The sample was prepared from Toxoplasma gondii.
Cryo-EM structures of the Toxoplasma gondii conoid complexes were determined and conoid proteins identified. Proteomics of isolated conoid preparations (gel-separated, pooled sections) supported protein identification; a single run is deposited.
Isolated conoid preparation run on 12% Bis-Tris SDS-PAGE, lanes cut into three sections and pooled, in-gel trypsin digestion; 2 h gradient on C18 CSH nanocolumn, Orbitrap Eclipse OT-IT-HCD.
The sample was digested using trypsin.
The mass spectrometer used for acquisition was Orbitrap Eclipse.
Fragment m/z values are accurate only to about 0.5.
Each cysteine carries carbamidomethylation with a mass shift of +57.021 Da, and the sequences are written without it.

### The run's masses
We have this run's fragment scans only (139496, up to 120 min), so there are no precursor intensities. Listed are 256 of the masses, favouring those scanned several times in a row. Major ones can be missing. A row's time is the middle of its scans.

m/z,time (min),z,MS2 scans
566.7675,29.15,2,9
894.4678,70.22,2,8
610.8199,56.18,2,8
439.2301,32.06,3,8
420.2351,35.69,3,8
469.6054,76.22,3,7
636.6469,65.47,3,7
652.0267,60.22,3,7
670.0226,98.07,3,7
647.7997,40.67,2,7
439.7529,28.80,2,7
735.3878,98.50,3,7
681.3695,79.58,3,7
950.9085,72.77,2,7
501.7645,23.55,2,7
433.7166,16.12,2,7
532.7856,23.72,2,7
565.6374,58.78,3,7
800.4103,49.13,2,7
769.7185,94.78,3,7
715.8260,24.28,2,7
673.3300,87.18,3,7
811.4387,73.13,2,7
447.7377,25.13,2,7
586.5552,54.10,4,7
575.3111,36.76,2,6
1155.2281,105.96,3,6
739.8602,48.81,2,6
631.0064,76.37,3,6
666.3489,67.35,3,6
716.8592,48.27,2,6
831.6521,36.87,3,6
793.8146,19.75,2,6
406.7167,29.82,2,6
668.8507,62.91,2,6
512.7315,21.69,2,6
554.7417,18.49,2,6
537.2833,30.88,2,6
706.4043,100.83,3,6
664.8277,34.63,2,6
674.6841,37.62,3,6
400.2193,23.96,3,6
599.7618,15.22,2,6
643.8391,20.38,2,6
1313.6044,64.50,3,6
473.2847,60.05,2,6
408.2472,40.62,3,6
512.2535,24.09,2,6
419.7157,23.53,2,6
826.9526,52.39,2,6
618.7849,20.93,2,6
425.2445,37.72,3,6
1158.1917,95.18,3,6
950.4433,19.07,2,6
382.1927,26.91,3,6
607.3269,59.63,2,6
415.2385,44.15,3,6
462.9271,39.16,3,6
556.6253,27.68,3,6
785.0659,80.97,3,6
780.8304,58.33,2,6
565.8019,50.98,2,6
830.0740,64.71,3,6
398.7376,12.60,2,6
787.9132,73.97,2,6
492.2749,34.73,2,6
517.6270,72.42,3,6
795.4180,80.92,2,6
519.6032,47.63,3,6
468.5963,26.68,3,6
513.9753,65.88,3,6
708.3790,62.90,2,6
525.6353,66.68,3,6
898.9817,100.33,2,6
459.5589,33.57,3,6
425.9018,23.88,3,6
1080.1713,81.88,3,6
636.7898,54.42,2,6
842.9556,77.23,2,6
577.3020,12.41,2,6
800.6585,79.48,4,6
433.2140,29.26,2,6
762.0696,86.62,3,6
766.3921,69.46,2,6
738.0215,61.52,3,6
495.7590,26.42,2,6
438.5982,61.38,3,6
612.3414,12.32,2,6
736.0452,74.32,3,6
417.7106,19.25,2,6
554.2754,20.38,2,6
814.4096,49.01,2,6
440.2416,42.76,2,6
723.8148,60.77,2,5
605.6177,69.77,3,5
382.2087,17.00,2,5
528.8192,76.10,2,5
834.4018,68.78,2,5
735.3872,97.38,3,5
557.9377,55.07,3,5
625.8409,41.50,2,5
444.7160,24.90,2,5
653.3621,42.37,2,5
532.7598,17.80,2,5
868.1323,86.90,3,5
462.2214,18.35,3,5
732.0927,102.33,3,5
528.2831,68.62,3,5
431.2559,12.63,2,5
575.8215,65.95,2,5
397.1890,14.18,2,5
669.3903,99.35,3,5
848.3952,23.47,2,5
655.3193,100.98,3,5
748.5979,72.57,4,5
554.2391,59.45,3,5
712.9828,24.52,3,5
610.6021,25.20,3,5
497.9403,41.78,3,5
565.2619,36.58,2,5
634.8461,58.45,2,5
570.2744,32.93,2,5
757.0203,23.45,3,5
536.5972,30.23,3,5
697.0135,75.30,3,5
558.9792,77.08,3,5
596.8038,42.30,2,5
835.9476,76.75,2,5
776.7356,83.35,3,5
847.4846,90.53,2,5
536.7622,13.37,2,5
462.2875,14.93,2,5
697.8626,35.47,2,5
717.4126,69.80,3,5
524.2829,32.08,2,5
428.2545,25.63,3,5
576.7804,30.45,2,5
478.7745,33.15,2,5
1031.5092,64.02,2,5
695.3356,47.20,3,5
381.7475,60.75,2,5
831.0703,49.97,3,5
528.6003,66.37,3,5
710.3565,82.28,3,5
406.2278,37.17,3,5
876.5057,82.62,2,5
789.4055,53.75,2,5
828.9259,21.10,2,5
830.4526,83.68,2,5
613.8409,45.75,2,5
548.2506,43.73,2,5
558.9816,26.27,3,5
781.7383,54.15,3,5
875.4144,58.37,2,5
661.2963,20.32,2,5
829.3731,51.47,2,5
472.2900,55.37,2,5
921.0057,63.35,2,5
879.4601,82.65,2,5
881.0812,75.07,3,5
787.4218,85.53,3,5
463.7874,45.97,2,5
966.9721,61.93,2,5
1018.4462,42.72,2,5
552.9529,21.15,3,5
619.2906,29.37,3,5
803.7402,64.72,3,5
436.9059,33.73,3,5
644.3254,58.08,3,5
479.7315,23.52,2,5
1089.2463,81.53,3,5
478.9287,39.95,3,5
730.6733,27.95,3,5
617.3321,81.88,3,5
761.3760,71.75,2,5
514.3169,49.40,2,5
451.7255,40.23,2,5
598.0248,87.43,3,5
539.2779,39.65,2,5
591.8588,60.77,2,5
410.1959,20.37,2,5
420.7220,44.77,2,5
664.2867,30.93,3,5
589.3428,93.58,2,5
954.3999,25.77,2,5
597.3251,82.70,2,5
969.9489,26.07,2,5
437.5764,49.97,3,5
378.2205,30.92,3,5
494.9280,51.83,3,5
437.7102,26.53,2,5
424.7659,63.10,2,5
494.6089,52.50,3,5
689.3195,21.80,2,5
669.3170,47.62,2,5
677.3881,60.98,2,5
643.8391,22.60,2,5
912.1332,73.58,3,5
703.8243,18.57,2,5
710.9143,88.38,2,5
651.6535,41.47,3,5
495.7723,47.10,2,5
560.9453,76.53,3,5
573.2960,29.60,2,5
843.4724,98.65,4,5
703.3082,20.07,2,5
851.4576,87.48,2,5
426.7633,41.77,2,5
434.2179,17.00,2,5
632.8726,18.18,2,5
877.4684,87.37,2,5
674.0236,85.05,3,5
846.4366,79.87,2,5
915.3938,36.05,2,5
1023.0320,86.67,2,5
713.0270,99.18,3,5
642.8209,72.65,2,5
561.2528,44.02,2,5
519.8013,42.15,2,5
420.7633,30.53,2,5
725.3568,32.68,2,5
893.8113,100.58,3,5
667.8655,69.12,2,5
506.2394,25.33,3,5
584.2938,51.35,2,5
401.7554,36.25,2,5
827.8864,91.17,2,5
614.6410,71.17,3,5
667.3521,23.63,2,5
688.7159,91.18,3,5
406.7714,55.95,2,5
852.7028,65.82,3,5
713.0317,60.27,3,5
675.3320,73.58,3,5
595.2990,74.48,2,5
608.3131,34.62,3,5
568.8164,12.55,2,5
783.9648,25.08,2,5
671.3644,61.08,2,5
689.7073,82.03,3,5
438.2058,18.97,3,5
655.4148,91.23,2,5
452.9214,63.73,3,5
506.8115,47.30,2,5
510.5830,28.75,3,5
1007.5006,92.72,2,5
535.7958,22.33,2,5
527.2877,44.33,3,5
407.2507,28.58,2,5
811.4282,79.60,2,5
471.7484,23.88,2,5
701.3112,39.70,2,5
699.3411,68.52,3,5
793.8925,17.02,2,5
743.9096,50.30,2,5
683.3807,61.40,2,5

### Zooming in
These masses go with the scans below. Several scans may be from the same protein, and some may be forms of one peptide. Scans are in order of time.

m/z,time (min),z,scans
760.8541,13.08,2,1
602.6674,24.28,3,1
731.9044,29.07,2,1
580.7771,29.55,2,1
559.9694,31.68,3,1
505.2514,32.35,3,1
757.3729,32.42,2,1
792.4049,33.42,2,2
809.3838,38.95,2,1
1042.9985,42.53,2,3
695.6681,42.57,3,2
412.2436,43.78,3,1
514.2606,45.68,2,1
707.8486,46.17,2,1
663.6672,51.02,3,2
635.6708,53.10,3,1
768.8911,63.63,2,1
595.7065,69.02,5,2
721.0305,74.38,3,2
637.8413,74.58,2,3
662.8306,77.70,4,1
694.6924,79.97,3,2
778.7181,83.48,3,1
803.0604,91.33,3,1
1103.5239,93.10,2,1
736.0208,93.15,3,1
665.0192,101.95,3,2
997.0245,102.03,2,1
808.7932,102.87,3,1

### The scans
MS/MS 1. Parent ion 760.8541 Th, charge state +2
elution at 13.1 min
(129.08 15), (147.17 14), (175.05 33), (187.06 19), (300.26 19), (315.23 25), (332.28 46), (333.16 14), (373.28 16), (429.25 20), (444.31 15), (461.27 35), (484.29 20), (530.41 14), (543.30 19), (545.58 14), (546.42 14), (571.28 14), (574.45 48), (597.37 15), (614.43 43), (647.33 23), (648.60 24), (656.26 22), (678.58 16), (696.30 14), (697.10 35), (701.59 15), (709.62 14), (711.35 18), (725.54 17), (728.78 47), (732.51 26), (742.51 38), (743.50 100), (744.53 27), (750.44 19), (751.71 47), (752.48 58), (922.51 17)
Peptide candidates: {"LNFSHGDHETHAR": 0.99}
Protein: Pyruvate kinase (PYKI, A0A125YPV4)
Ion assignments:
175.05 → y1
444.31 → b4-H2O
484.29 → y4
530.41 → y9²⁺
571.28 → a5
647.33 → y11²⁺
656.26 → b6
750.44 → y6
751.71 → precursor-H2O²⁺
922.51 → y8

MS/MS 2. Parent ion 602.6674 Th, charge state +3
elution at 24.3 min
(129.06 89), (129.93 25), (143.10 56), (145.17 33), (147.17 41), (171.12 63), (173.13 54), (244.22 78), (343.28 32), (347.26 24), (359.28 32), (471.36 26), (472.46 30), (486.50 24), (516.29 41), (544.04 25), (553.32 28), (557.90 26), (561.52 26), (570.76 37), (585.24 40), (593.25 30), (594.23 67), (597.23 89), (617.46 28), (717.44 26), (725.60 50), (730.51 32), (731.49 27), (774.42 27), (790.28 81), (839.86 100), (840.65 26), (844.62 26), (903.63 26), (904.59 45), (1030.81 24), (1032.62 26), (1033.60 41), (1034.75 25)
Peptide candidates: {"KVEVRPLHDDGNVSLK": 0.90}
Protein: RNA recognition motif-containing protein (TGME49_265530, A0A125YR63)
Ion assignments:
129.06 → y1-H2O
147.17 → y1
347.26 → y3
471.36 → b8-H2O²⁺
516.29 → b14³⁺
617.46 → y6
725.60 → y13²⁺
730.51 → b13²⁺
790.28 → y14²⁺
839.86 → y15²⁺

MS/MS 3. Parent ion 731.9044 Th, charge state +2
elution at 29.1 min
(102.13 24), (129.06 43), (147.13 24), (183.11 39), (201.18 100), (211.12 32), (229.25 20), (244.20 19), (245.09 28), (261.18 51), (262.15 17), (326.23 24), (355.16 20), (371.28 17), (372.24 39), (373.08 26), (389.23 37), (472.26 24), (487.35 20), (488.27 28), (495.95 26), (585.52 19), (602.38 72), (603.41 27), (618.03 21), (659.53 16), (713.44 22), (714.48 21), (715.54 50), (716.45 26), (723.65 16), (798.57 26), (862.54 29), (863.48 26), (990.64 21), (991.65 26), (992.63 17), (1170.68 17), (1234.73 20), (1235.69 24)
Peptide candidates: no confident match

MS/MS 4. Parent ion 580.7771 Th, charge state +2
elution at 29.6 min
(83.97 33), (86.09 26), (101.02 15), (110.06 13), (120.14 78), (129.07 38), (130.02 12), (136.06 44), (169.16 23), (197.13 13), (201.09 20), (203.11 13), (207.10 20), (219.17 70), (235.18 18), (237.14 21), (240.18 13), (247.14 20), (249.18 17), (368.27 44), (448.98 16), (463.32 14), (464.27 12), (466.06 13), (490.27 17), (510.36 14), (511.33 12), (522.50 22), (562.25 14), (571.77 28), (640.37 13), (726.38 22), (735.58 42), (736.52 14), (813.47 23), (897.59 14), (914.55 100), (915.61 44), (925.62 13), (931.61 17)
Peptide candidates: {"VFTSSESFEK": 0.99}
Protein: GPI transamidase subunit PIG-U protein (TGME49_275568, S8GAP4)
Ion assignments:
120.14 → imm F
129.07 → y1-H2O
219.17 → a2
247.14 → b2
510.36 → y4
522.50 → b5 or y9-H2O²⁺
571.77 → precursor-H2O²⁺
726.38 → y6
813.47 → y7
914.55 → y8
915.61 → y8 M+1

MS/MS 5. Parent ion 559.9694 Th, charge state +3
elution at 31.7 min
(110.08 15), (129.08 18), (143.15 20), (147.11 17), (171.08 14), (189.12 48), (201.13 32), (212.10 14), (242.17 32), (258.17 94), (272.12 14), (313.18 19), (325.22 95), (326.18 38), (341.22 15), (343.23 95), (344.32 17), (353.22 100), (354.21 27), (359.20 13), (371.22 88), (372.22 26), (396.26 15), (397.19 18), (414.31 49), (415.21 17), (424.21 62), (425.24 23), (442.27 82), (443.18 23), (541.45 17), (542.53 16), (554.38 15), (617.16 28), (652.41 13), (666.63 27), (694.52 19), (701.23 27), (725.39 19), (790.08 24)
Against scan 2, this peptide measures about 128.09 Da lighter. Recurring here: that scan's y1, y13²⁺ and y14²⁺. Moved by the same mass, divided by the ion's charge: that scan's b13²⁺ to 666.63 (b12²⁺ here).
Peptide candidates: {"VEVRPLHDDGNVSLK": 0.99}
Protein: RNA recognition motif-containing protein (TGME49_265530, A0A125YR63)
Ion assignments:
110.08 → imm H
129.08 → y1-H2O
147.11 → y1
201.13 → a2
242.17 → y2-H2O
424.21 → y8²⁺
617.16 → b11²⁺ or y6
666.63 → b12²⁺
694.52 → b6
725.39 → y13²⁺
790.08 → y14²⁺

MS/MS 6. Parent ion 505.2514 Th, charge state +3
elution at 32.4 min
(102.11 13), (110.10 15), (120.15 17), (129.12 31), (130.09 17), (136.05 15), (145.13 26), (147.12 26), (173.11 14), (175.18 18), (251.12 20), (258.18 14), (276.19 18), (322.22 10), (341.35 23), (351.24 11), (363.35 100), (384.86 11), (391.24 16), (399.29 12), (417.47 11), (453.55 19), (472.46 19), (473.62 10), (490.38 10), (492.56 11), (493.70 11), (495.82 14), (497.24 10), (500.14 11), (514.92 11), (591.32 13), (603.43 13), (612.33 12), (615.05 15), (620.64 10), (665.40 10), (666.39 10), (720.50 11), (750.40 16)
Peptide candidates: {"TALHLEEETVDEK": 0.99}
Protein: Transmembrane protein (TGME49_209170, A0A125YYQ0)
Ion assignments:
110.10 → imm H
129.12 → y1-H2O
145.13 → a2
147.12 → y1
173.11 → b2
258.18 → a3 or y2-H2O
276.19 → y2
391.24 → y3
591.32 → y5
615.05 → y10²⁺
665.40 → b6
720.50 → y6

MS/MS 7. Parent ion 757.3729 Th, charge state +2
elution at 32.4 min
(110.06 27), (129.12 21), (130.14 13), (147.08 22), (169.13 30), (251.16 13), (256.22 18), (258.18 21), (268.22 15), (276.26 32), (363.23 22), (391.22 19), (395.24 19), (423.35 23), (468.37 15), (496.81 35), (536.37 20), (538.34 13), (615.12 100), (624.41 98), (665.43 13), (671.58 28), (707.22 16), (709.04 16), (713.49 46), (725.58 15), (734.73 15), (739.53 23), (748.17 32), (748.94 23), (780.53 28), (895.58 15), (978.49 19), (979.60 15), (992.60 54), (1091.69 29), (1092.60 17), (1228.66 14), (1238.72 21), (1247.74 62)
The same neutral mass as scan 6, in a different charge state and at about the same time. Shared peaks include scan 6's b6, y1, y2, y3 and y10²⁺.
Peptide candidates: {"TALHLEEETVDEK": 0.99}
Protein: Transmembrane protein (TGME49_209170, A0A125YYQ0)
Ion assignments:
110.06 → imm H
129.12 → y1-H2O
147.08 → y1
258.18 → a3 or y2-H2O
268.22 → b3-H2O
276.26 → y2
391.22 → y3
395.24 → a4
423.35 → b4
536.37 → b5
615.12 → y10²⁺
665.43 → b6
671.58 → y11²⁺
707.22 → y12²⁺
748.17 → precursor-H2O²⁺
978.49 → y8
979.60 → y8 M+1
1091.69 → y9
1092.60 → y9 M+1
1228.66 → y10
1238.72 → b11

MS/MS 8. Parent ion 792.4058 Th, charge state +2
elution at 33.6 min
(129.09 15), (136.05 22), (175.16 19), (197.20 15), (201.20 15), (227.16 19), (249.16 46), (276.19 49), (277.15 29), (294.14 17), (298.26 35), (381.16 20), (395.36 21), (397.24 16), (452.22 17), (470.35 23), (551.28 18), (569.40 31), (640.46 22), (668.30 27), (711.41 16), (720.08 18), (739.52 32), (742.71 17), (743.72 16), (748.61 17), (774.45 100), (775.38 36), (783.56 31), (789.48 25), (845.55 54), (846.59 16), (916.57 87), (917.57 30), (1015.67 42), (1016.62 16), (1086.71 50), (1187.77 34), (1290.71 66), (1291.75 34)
Peptide candidates: {"VPEATAVAAPSAGADTR": 0.99}
Protein: Transmembrane protein (TGME49_210820, A0A125YKS3)
Ion assignments:
175.16 → y1
197.20 → b2
276.19 → y2
298.26 → a3
397.24 → b4
470.35 → a5
551.28 → b6-H2O
569.40 → b6
640.46 → a7
739.52 → b8
774.45 → y8
775.38 → y8 M+1
783.56 → precursor-H2O²⁺
845.55 → y9
846.59 → y9 M+1
916.57 → y10
917.57 → y10 M+1
1015.67 → y11
1016.62 → y11 M+1
1086.71 → y12
1187.77 → y13
1290.71 → b15-H2O
1291.75 → b15-H2O M+1

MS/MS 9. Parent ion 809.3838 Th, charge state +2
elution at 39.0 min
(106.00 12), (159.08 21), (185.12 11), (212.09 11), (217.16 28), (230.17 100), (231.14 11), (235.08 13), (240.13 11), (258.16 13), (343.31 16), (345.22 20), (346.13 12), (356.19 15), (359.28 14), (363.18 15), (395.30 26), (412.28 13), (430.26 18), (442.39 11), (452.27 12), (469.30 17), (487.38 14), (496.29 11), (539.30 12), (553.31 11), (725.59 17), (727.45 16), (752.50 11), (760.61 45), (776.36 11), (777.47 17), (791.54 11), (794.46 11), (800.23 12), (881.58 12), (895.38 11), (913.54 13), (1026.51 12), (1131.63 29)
Peptide candidates: {"SAALSGPPAETTATQES": 0.99}
Protein: Transmembrane protein (TGME49_209170, A0A125YYQ0)
Ion assignments:
106.00 → y1
159.08 → b2
212.09 → b3-H2O
217.16 → y2-H2O
230.17 → b3
235.08 → y2
343.31 → b4
345.22 → y3-H2O
363.18 → y3
412.28 → b5-H2O
430.26 → b5
469.30 → b6-H2O
487.38 → b6
752.50 → b9
800.23 → precursor-H2O²⁺
881.58 → b10
1131.63 → y11

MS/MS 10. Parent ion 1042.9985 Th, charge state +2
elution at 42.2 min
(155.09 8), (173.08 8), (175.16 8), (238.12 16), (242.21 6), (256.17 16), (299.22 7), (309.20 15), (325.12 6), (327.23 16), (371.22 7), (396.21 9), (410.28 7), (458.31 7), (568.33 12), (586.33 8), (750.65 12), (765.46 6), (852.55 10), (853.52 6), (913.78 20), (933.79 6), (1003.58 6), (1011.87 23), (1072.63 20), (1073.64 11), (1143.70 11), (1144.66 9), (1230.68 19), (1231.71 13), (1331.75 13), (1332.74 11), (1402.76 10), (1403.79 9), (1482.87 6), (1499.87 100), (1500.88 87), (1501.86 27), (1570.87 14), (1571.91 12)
Peptide candidates: {"TASPGTAPATSAGYSSGYSPVR": 0.99}
Protein: RNA recognition motif-containing protein (TGME49_265530, A0A125YR63)
Ion assignments:
155.09 → b2-H2O
173.08 → b2
175.16 → y1
242.21 → b3-H2O
371.22 → y3
396.21 → b5-H2O
458.31 → y4
568.33 → b7-H2O
586.33 → b7
750.65 → y15²⁺
765.46 → y7
852.55 → y8
853.52 → y8 M+1
913.78 → y19²⁺
1072.63 → y10
1073.64 → y10 M+1
1143.70 → y11
1144.66 → y11 M+1
1230.68 → y12
1231.71 → y12 M+1
1331.75 → y13
1332.74 → y13 M+1
1402.76 → y14
1403.79 → y14 M+1
1482.87 → y15-NH3
1499.87 → y15
1500.88 → y15 M+1
1570.87 → y16
1571.91 → y16 M+1

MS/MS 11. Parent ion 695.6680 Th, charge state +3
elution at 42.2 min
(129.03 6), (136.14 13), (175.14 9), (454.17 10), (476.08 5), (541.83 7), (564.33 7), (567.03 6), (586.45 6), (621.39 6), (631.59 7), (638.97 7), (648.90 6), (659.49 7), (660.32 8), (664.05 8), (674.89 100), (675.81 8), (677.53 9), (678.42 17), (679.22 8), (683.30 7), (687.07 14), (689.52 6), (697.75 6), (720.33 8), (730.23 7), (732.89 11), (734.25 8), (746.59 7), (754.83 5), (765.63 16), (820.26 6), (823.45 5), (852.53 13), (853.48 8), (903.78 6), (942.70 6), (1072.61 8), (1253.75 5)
Same neutral mass as scan 10, in a different charge state and at about the same time. The peaks in common include that scan's b7, y1, y7, y8 and y10.
Peptide candidates: {"TASPGTAPATSAGYSSGYSPVR": 0.90}
Protein: RNA recognition motif-containing protein (TGME49_265530, A0A125YR63)
Ion assignments:
136.14 → imm Y
175.14 → y1
586.45 → b7
621.39 → y5
660.32 → y6-H2O
678.42 → y6
679.22 → y6 M+1
683.30 → b8
732.89 → b17²⁺
765.63 → y7
852.53 → y8
853.48 → y8 M+1
1072.61 → y10

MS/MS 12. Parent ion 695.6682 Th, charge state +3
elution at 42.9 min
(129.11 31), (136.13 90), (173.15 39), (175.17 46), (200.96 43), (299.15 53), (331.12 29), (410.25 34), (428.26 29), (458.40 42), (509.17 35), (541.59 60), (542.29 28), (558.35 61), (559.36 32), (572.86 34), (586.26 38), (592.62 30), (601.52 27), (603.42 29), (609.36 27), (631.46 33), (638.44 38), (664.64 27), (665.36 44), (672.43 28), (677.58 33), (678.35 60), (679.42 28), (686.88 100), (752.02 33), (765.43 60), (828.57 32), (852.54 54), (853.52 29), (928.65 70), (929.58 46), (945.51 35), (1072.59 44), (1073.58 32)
The same neutral mass as scan 10, at another charge. Shared peaks include scan 10's b2, b7, y1, y4, y7, y8 and y10.
Peptide candidates: {"TASPGTAPATSAGYSSGYSPVR": 0.90}
Protein: RNA recognition motif-containing protein (TGME49_265530, A0A125YR63)
Ion assignments:
136.13 → imm Y
173.15 → b2
175.17 → y1
428.26 → b10²⁺
458.40 → y4
586.26 → b7
603.42 → y5-H2O
665.36 → b8-H2O
678.35 → y6
679.42 → y6 M+1
765.43 → y7
852.54 → y8
853.52 → y8 M+1
1072.59 → y10
1073.58 → y10 M+1

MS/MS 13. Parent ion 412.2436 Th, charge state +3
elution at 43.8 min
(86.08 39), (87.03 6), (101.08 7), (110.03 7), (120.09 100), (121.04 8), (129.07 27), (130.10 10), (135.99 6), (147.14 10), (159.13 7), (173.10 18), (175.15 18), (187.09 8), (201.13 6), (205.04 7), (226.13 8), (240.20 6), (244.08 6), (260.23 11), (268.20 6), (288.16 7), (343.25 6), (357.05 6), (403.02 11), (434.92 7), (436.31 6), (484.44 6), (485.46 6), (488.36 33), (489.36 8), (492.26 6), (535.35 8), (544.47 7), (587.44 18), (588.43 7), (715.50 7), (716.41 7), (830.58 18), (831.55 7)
Peptide candidates: {"FGTVDKVSIIR": 0.99}
Protein: RNA recognition motif-containing protein (TGME49_265530, A0A125YR63)
Ion assignments:
86.08 → imm L/I
120.09 → imm F
175.15 → y1
187.09 → b2-H2O
201.13 → y3²⁺
205.04 → b2
488.36 → y4
489.36 → y4 M+1
535.35 → y10-H2O²⁺
544.47 → y10²⁺
587.44 → y5
588.43 → y5 M+1
715.50 → y6
830.58 → y7
831.55 → y7 M+1

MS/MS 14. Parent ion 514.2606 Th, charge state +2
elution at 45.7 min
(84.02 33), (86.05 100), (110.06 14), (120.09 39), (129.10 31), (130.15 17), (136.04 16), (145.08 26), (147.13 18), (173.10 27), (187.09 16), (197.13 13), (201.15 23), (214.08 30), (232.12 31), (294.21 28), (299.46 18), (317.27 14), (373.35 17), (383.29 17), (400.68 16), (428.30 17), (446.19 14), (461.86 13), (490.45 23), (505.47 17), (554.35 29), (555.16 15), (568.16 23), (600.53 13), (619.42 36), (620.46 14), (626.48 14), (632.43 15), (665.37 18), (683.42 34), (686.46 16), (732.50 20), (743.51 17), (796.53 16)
Peptide candidates: {"SGSLEFLM[+15.9949]K": 0.99}
Protein: Heat shock protein 75, putative (TGME49_292920, A0A125YFW3)
Ion assignments:
86.05 → imm L/I
120.09 → imm F
129.10 → y1-H2O
145.08 → b2
147.13 → y1
214.08 → b3-H2O
232.12 → b3
294.21 → y2
505.47 → precursor-H2O²⁺
554.35 → y4
665.37 → y5-H2O
683.42 → y5
796.53 → y6

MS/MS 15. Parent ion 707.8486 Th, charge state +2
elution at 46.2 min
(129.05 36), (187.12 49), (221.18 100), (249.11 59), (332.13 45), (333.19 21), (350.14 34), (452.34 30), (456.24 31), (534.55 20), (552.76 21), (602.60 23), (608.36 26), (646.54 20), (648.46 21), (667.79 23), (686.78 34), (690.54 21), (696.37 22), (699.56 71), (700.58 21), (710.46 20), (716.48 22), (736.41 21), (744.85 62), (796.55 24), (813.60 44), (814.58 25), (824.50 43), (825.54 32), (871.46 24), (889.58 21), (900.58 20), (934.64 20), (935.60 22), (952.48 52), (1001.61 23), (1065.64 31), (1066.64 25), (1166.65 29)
Peptide candidates: {"TFTLQDTGVGM[+15.9949]TK": 0.99}
Protein: Heat shock protein 75, putative (TGME49_292920, A0A125YFW3)
Ion assignments:
129.05 → y1-H2O
221.18 → a2
249.11 → b2
332.13 → b3-H2O
350.14 → b3
452.34 → y4
608.36 → y6
648.46 → y12-H2O²⁺
824.50 → y8
934.64 → y9-H2O
935.60 → a9 or y9-NH3
952.48 → y9
1065.64 → y10
1066.64 → y10 M+1
1166.65 → y11

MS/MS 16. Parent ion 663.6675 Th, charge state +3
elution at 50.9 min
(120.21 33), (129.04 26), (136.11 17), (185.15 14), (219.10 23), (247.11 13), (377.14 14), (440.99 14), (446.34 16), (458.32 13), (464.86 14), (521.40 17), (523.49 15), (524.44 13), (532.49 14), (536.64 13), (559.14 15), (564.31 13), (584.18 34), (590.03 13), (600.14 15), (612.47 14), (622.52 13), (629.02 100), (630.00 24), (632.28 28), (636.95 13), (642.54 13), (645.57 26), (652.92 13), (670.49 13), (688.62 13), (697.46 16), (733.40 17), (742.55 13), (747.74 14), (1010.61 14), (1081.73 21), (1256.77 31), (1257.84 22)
Peptide candidates: {"GVTTM[+15.9949]QVPSFQGTDHVIR": 0.60}
Protein: Pyruvate kinase (PYKI, A0A125YPV4), if the peptide is right
Ion assignments:
120.21 → imm F
129.04 → a2
536.64 → y9²⁺
629.02 → y11²⁺
733.40 → b7 or b14²⁺
742.55 → y13²⁺
1256.77 → y11
1257.84 → y11 M+1

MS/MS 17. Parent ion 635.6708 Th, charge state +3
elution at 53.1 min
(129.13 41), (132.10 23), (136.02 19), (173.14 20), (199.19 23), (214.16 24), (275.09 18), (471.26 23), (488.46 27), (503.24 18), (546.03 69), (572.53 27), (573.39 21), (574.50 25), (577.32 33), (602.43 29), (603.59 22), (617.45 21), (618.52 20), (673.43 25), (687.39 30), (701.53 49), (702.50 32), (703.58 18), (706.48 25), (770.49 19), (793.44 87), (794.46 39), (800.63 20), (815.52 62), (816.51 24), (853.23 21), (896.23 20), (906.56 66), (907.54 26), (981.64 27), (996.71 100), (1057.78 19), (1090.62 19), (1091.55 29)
Peptide candidates: {"KIFVGGVNPSLSESDVEK": 0.90}
Protein: RNA recognition motif-containing protein (TGME49_265530, A0A125YR63)
Ion assignments:
129.13 → y1-H2O
488.46 → b4 or y9-H2O²⁺
546.03 → y10²⁺
577.32 → y5
602.43 → b6
701.53 → b7
706.48 → y6
793.44 → y7
794.46 → y7 M+1
815.52 → b8 or b16²⁺
906.56 → y8
907.54 → y8 M+1
981.64 → b10-H2O
1090.62 → y10

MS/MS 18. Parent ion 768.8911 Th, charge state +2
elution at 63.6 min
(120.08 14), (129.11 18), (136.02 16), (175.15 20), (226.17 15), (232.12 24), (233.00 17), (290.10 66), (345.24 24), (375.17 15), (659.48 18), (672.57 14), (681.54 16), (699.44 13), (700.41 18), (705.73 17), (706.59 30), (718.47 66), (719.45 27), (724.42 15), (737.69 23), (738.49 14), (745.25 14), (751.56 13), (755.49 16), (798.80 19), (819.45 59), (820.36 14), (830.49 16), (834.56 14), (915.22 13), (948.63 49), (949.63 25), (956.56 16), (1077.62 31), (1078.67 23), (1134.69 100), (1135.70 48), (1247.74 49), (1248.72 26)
Peptide candidates: {"AAM[+15.9949]LGEETPYILGR": 0.99}
Protein: Transmembrane protein (TGME49_210820, A0A125YKS3)
Ion assignments:
136.02 → imm Y
175.15 → y1
232.12 → y2
290.10 → b3
345.24 → y3
375.17 → a4
700.41 → b7-H2O or y6-H2O
718.47 → y6
719.45 → y6 M+1
724.42 → y13-H2O²⁺
819.45 → y7 or b8
948.63 → y8
949.63 → y8 M+1
1077.62 → y9
1078.67 → y9 M+1
1134.69 → y10
1135.70 → y10 M+1
1247.74 → y11
1248.72 → y11 M+1

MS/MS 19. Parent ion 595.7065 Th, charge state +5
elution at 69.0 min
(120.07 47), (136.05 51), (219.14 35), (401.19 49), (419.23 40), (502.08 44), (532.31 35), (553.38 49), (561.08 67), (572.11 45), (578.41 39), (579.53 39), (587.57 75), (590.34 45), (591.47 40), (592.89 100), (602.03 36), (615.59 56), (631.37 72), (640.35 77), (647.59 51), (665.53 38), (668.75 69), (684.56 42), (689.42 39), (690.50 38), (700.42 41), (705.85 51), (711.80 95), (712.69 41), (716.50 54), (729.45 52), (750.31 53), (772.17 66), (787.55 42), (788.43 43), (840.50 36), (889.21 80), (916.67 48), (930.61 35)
Peptide candidates: {"M[+15.9949]ASLPVNLELNPHHQM[+15.9949]ITSLYHLQR": 0.99}
Protein: Heat shock protein 75, putative (TGME49_292920, A0A125YFW3)
Ion assignments:
120.07 → a1
136.05 → imm Y
219.14 → b2
419.23 → b4
553.38 → y4
631.37 → y15³⁺
716.50 → y5
729.45 → b7
772.17 → y12²⁺
840.50 → y13²⁺
889.21 → y14²⁺
916.67 → y7

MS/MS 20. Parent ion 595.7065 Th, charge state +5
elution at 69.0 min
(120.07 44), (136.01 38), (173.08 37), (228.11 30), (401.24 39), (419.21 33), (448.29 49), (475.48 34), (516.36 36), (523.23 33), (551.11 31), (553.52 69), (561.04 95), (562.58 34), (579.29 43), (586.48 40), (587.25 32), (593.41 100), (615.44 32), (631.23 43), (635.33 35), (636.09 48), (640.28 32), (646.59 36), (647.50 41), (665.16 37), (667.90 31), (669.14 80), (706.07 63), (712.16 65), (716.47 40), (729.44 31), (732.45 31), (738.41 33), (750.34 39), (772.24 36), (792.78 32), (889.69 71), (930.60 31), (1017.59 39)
Same precursor as scan 19 and at about the same time. Shared peaks include scan 19's b4, b7, y4, y5, y12²⁺ and y15³⁺.
Peptide candidates: {"M[+15.9949]ASLPVNLELNPHHQM[+15.9949]ITSLYHLQR": 0.99}
Protein: Heat shock protein 75, putative (TGME49_292920, A0A125YFW3)
Ion assignments:
120.07 → a1
136.01 → imm Y
419.21 → b4
516.36 → b5
553.52 → y4
615.44 → b6
631.23 → y15³⁺
716.47 → y5
729.44 → b7
772.24 → y12²⁺
1017.59 → y8

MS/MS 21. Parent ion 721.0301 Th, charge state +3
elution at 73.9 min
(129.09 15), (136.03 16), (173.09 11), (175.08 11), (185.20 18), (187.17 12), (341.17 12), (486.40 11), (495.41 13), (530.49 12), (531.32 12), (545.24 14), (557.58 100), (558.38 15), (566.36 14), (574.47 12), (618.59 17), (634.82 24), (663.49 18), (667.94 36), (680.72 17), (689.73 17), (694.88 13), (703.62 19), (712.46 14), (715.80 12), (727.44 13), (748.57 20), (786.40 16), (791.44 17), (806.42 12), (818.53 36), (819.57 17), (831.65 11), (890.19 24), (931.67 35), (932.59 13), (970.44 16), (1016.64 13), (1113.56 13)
Peptide candidates: {"AATESGDSQAAAAVLSIQESVR": 0.60}
Protein: Transmembrane protein (TGME49_209170, A0A125YYQ0), if the peptide is right
Ion assignments:
175.08 → y1
486.40 → b11-H2O²⁺
495.41 → b11²⁺
557.58 → b13-H2O²⁺
566.36 → b13²⁺
618.59 → y5
663.49 → b15-H2O²⁺
818.53 → y7
819.57 → y7 M+1
931.67 → y8
932.59 → y8 M+1
1113.56 → b13-H2O

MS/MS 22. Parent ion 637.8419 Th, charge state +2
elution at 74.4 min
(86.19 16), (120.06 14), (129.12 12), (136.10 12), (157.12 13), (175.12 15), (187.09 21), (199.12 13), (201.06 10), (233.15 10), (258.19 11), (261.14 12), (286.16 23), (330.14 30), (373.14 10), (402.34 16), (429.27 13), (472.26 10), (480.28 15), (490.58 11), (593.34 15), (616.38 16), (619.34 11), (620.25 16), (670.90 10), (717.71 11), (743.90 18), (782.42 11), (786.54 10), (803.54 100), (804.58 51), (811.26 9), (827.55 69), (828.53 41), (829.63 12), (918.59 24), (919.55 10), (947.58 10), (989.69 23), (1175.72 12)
Peptide candidates: {"VGEADPLLSFAR": 0.99}
Protein: Transmembrane protein (TGME49_210820, A0A125YKS3)
Ion assignments:
86.19 → imm L/I
120.06 → imm F
129.12 → a2
157.12 → b2
175.12 → y1
258.19 → a3
286.16 → b3
402.34 → y7²⁺
472.26 → b5
480.28 → y4
593.34 → y5
786.54 → y7-NH3
803.54 → y7
804.58 → y7 M+1
918.59 → y8
919.55 → y8 M+1
989.69 → y9
1175.72 → y11

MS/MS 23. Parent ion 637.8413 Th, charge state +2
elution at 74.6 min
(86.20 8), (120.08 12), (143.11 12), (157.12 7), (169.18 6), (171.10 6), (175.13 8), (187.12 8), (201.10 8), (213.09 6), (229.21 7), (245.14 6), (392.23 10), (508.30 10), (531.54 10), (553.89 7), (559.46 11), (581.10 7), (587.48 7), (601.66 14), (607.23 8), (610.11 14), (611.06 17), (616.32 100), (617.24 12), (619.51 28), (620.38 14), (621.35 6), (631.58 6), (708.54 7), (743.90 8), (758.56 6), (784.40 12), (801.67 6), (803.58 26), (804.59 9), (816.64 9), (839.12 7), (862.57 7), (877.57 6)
Peptide candidates: {"VGEADPLLSFAR": 0.90}
Protein: Transmembrane protein (TGME49_210820, A0A125YKS3)
Ion assignments:
86.20 → imm L/I
120.08 → imm F
175.13 → y1
229.21 → y2-NH3
803.58 → y7
804.59 → y7 M+1

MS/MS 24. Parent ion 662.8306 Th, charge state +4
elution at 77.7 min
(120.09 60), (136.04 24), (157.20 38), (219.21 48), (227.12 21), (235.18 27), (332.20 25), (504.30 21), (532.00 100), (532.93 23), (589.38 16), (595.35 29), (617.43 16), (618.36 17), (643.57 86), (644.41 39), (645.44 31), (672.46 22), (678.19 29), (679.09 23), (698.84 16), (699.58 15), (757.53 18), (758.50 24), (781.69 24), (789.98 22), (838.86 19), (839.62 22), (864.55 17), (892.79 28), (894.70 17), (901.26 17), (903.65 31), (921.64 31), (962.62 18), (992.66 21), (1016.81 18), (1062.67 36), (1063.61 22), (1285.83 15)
Peptide candidates: {"FVAIDAPEEDFEPLLEEDKEGKK": 0.90}
Protein: Heat shock protein 75, putative (TGME49_292920, A0A125YFW3)
Ion assignments:
120.09 → imm F
219.21 → a2
332.20 → y3
589.38 → y5
617.43 → b6
643.57 → y11²⁺
678.19 → y17³⁺
698.84 → y12-H2O²⁺
781.69 → y13²⁺
838.86 → y14²⁺
903.65 → y15²⁺
962.62 → y8
1016.81 → y17²⁺
1285.83 → y11

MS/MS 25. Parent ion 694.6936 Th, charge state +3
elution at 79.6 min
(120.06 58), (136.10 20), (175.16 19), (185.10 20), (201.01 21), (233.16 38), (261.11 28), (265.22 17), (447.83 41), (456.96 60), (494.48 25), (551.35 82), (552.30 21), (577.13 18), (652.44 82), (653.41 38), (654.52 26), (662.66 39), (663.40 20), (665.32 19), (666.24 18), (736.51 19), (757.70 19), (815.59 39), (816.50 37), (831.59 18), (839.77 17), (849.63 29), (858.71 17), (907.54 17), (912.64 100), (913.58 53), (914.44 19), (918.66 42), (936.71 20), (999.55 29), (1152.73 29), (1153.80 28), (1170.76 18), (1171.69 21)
Peptide candidates: {"EALTLHALSFSPYTGGVYR": 0.99}
Protein: GPI transamidase subunit PIG-U protein (TGME49_275568, S8GAP4)
Ion assignments:
120.06 → imm F
136.10 → imm Y
175.16 → y1
201.01 → b2
456.96 → y8²⁺
494.48 → y4
551.35 → y5
552.30 → y5 M+1
577.13 → b11-H2O²⁺
652.44 → y6
653.41 → y6 M+1
736.51 → b7
757.70 → b14-H2O²⁺
815.59 → y7
831.59 → b8-H2O
849.63 → b8
912.64 → y8
913.58 → y8 M+1
918.66 → b9-H2O
936.71 → b9
999.55 → y9
1152.73 → b11-H2O
1170.76 → b11

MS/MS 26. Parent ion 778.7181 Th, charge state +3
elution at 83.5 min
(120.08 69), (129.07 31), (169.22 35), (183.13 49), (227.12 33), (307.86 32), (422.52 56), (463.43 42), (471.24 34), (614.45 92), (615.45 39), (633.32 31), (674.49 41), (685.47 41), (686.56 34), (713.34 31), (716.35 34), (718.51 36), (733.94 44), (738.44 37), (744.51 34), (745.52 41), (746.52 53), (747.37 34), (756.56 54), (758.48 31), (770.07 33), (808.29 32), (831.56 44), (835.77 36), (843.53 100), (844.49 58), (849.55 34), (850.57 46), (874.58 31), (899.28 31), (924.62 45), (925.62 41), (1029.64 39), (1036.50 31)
Peptide candidates: {"KFVAIDAPEEDFEPLLEEDK": 0.90}
Protein: Heat shock protein 75, putative (TGME49_292920, A0A125YFW3)
Ion assignments:
120.08 → imm F
633.32 → y5
674.49 → b6
745.52 → b7
746.52 → y6
843.53 → y7
844.49 → y7 M+1

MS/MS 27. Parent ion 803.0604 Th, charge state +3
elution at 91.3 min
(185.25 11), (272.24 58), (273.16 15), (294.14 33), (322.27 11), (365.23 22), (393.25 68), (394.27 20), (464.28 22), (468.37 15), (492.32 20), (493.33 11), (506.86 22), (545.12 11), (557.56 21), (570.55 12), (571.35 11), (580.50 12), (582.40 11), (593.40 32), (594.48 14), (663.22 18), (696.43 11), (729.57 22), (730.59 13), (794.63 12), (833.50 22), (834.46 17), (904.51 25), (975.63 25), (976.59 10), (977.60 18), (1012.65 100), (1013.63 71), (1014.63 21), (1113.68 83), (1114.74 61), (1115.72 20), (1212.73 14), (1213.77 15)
Peptide candidates: {"LLVEQLYDNACIAAGIM[+15.9949]EDPR": 0.90}
Protein: Heat shock protein 75, putative (TGME49_292920, A0A125YFW3)
Ion assignments:
272.24 → y2
545.12 → y10²⁺ or b9²⁺
580.50 → b10²⁺
663.22 → y5
696.43 → b6
833.50 → y7
904.51 → y8
975.63 → y9
976.59 → y9 M+1

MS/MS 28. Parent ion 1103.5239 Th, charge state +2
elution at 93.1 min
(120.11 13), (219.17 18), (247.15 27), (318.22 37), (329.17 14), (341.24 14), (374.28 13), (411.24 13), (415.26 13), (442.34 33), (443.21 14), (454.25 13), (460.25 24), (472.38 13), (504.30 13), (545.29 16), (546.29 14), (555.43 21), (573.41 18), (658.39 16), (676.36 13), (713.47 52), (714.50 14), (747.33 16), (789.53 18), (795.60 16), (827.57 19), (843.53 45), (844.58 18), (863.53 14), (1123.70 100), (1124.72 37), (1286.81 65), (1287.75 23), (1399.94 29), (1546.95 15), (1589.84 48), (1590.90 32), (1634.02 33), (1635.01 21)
Peptide candidates: {"FVAIDAPEEDFEPLLEEDK": 0.90}
Protein: Heat shock protein 75, putative (TGME49_292920, A0A125YFW3)
Ion assignments:
219.17 → a2
247.15 → b2
318.22 → b3
374.28 → y3-NH3
714.50 → b7
747.33 → y12²⁺
795.60 → y13²⁺
843.53 → y7 or b8
1589.84 → y13
1590.90 → y13 M+1

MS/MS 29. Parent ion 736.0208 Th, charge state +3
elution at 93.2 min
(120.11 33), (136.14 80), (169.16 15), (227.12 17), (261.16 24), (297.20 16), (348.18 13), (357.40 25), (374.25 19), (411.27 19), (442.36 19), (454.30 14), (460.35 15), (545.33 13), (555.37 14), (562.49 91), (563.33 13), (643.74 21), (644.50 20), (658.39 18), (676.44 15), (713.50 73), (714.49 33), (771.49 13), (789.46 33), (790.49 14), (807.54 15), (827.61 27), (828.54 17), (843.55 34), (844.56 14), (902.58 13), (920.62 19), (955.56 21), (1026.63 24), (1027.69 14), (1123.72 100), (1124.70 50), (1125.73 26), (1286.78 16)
Peptide candidates: {"FVAIDAPEEDFEPLLEEDK": 0.60}
Protein: Heat shock protein 75, putative (TGME49_292920, A0A125YFW3), if the peptide is right
Ion assignments:
120.11 → imm F
843.55 → y7 or b8
955.56 → y8-NH3

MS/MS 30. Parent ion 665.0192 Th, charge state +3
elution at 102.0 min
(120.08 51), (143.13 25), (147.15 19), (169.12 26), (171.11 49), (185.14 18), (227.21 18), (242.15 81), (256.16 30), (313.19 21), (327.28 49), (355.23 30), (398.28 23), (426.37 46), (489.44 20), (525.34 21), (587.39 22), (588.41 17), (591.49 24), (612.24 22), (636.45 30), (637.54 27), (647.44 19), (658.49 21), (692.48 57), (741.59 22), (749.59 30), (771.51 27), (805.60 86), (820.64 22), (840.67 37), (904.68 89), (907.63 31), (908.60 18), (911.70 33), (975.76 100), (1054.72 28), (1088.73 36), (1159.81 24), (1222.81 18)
Peptide candidates: {"QNSQEALPAFSALFATVAK": 0.99}
Protein: Transmembrane protein (TGME49_209170, A0A125YYQ0)
Ion assignments:
120.08 → imm F
147.15 → y1
313.19 → b3-NH3
489.44 → y5
587.39 → b5
612.24 → y12²⁺
636.45 → y6
658.49 → b6
749.59 → y7
771.51 → b7
820.64 → y8
907.63 → y9
908.60 → y9 M+1
1054.72 → y10
1222.81 → y12

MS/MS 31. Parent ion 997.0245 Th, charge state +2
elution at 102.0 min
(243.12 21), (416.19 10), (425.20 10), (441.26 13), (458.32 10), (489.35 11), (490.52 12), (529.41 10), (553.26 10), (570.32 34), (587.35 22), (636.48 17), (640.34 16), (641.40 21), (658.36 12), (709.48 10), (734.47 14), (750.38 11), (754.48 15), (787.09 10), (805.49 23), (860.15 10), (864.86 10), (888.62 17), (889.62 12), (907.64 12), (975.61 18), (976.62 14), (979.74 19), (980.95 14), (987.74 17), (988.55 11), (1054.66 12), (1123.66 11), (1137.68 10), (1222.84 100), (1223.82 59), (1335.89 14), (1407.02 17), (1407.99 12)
The same neutral mass as scan 30, at another charge and at about the same time. The peaks in common include that scan's b5, b6, y5, y6, y9, y10 and y12.
Peptide candidates: {"QNSQEALPAFSALFATVAK": 0.99}
Protein: Transmembrane protein (TGME49_209170, A0A125YYQ0)
Ion assignments:
243.12 → b2
441.26 → b4-NH3
458.32 → b4
489.35 → y5
570.32 → b5-NH3
587.35 → b5
636.48 → y6
640.34 → b6-H2O
641.40 → b6-NH3
658.36 → b6
754.48 → b7-NH3
907.64 → y9
1054.66 → y10
1222.84 → y12
1223.82 → y12 M+1
1335.89 → y13
1407.02 → y14
1407.99 → y14 M+1

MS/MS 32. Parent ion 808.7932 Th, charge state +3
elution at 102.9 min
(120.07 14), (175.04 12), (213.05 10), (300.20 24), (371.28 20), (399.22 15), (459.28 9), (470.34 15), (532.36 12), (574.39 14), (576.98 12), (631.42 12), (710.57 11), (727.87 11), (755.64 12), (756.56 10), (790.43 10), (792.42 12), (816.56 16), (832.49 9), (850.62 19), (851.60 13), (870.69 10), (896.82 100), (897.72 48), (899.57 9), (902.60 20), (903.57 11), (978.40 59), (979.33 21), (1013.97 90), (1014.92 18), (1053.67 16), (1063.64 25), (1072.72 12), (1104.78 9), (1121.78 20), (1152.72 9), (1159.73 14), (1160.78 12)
Peptide candidates: {"SPDVAYPVLRPLITFPLVSPSR": 0.90}
Protein: PAP/OAS1 substrate-binding-related domain-containing protein (TGME49_214990, S8GDI6)
Ion assignments:
120.07 → imm F
175.04 → y1
300.20 → b3
371.28 → a4
399.22 → b4
470.34 → b5
755.64 → y7
896.82 → y16²⁺
902.60 → y8
903.57 → y8 M+1
978.40 → y17²⁺
1013.97 → y18²⁺

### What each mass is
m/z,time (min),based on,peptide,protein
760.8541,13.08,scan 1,LNFSHGDHETHAR,PYKI
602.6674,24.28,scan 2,KVEVRPLHDDGNVSLK,RNA recognition motif-containing protein (A0A125YR63)
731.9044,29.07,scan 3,unassigned,-
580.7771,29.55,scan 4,VFTSSESFEK,GPI transamidase subunit PIG-U protein (S8GAP4)
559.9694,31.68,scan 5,VEVRPLHDDGNVSLK,RNA recognition motif-containing protein (A0A125YR63)
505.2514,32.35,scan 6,TALHLEEETVDEK,Transmembrane protein (A0A125YYQ0)
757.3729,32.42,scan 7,TALHLEEETVDEK,Transmembrane protein (A0A125YYQ0)
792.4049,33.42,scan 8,VPEATAVAAPSAGADTR,Transmembrane protein (A0A125YKS3)
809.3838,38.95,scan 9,SAALSGPPAETTATQES,Transmembrane protein (A0A125YYQ0)
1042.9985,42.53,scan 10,TASPGTAPATSAGYSSGYSPVR,RNA recognition motif-containing protein (A0A125YR63)
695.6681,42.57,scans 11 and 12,TASPGTAPATSAGYSSGYSPVR,RNA recognition motif-containing protein (A0A125YR63)
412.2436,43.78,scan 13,FGTVDKVSIIR,RNA recognition motif-containing protein (A0A125YR63)
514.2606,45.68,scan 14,SGSLEFLM[+15.9949]K,"Heat shock protein 75, putative (A0A125YFW3)"
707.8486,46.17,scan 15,TFTLQDTGVGM[+15.9949]TK,"Heat shock protein 75, putative (A0A125YFW3)"
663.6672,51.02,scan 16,GVTTM[+15.9949]QVPSFQGTDHVIR (uncertain),"PYKI, if the peptide is right"
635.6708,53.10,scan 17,KIFVGGVNPSLSESDVEK,RNA recognition motif-containing protein (A0A125YR63)
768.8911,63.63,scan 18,AAM[+15.9949]LGEETPYILGR,Transmembrane protein (A0A125YKS3)
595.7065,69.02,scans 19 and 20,M[+15.9949]ASLPVNLELNPHHQM[+15.9949]ITSLYHLQR,"Heat shock protein 75, putative (A0A125YFW3)"
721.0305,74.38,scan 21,AATESGDSQAAAAVLSIQESVR (uncertain),"Transmembrane protein (A0A125YYQ0), if the peptide is right"
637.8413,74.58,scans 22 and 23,VGEADPLLSFAR,Transmembrane protein (A0A125YKS3)
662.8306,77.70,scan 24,FVAIDAPEEDFEPLLEEDKEGKK,"Heat shock protein 75, putative (A0A125YFW3)"
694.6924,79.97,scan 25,EALTLHALSFSPYTGGVYR,GPI transamidase subunit PIG-U protein (S8GAP4)
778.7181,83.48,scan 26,KFVAIDAPEEDFEPLLEEDK,"Heat shock protein 75, putative (A0A125YFW3)"
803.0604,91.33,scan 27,LLVEQLYDNACIAAGIM[+15.9949]EDPR,"Heat shock protein 75, putative (A0A125YFW3)"
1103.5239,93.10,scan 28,FVAIDAPEEDFEPLLEEDK,"Heat shock protein 75, putative (A0A125YFW3)"
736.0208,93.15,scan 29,FVAIDAPEEDFEPLLEEDK (uncertain),"Heat shock protein 75, putative (A0A125YFW3), if the peptide is right"
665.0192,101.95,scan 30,QNSQEALPAFSALFATVAK,Transmembrane protein (A0A125YYQ0)
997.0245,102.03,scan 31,QNSQEALPAFSALFATVAK,Transmembrane protein (A0A125YYQ0)
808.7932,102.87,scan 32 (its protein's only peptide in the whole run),SPDVAYPVLRPLITFPLVSPSR,PAP/OAS1 substrate-binding-related domain-containing protein (S8GDI6) (rests on one peptide)

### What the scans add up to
- Scans 2, 5, 10, 11, 12, 13 and 17: 5 peptides of RNA recognition motif-containing protein (TGME49_265530, A0A125YR63). These scans cover residues 177-192, 194-211, 216-226 and 453-474 of its 492 residues.
- Scans 4 and 25: 2 peptides of GPI transamidase subunit PIG-U protein (TGME49_275568, S8GAP4). These scans cover residues 111-129 and 534-543 of its 548 residues.
- Scans 6, 7, 9, 30 and 31: 3 peptides of Transmembrane protein (TGME49_209170, A0A125YYQ0). These scans cover residues 229-247, 295-307 and 400-416 of its 416 residues. Scan 21 may belong here too.
- Scans 8, 18, 22 and 23: 3 peptides of Transmembrane protein (TGME49_210820, A0A125YKS3). These scans cover residues 691-704, 717-728 and 1035-1051 of its 1062 residues.
- Scans 14, 15, 19, 20, 24, 26, 27 and 28: 7 peptides of Heat shock protein 75, putative (TGME49_292920, A0A125YFW3). These scans cover residues 232-244, 257-265, 635-658, 729-753 and 761-781 of its 861 residues. Scan 29 may belong here too.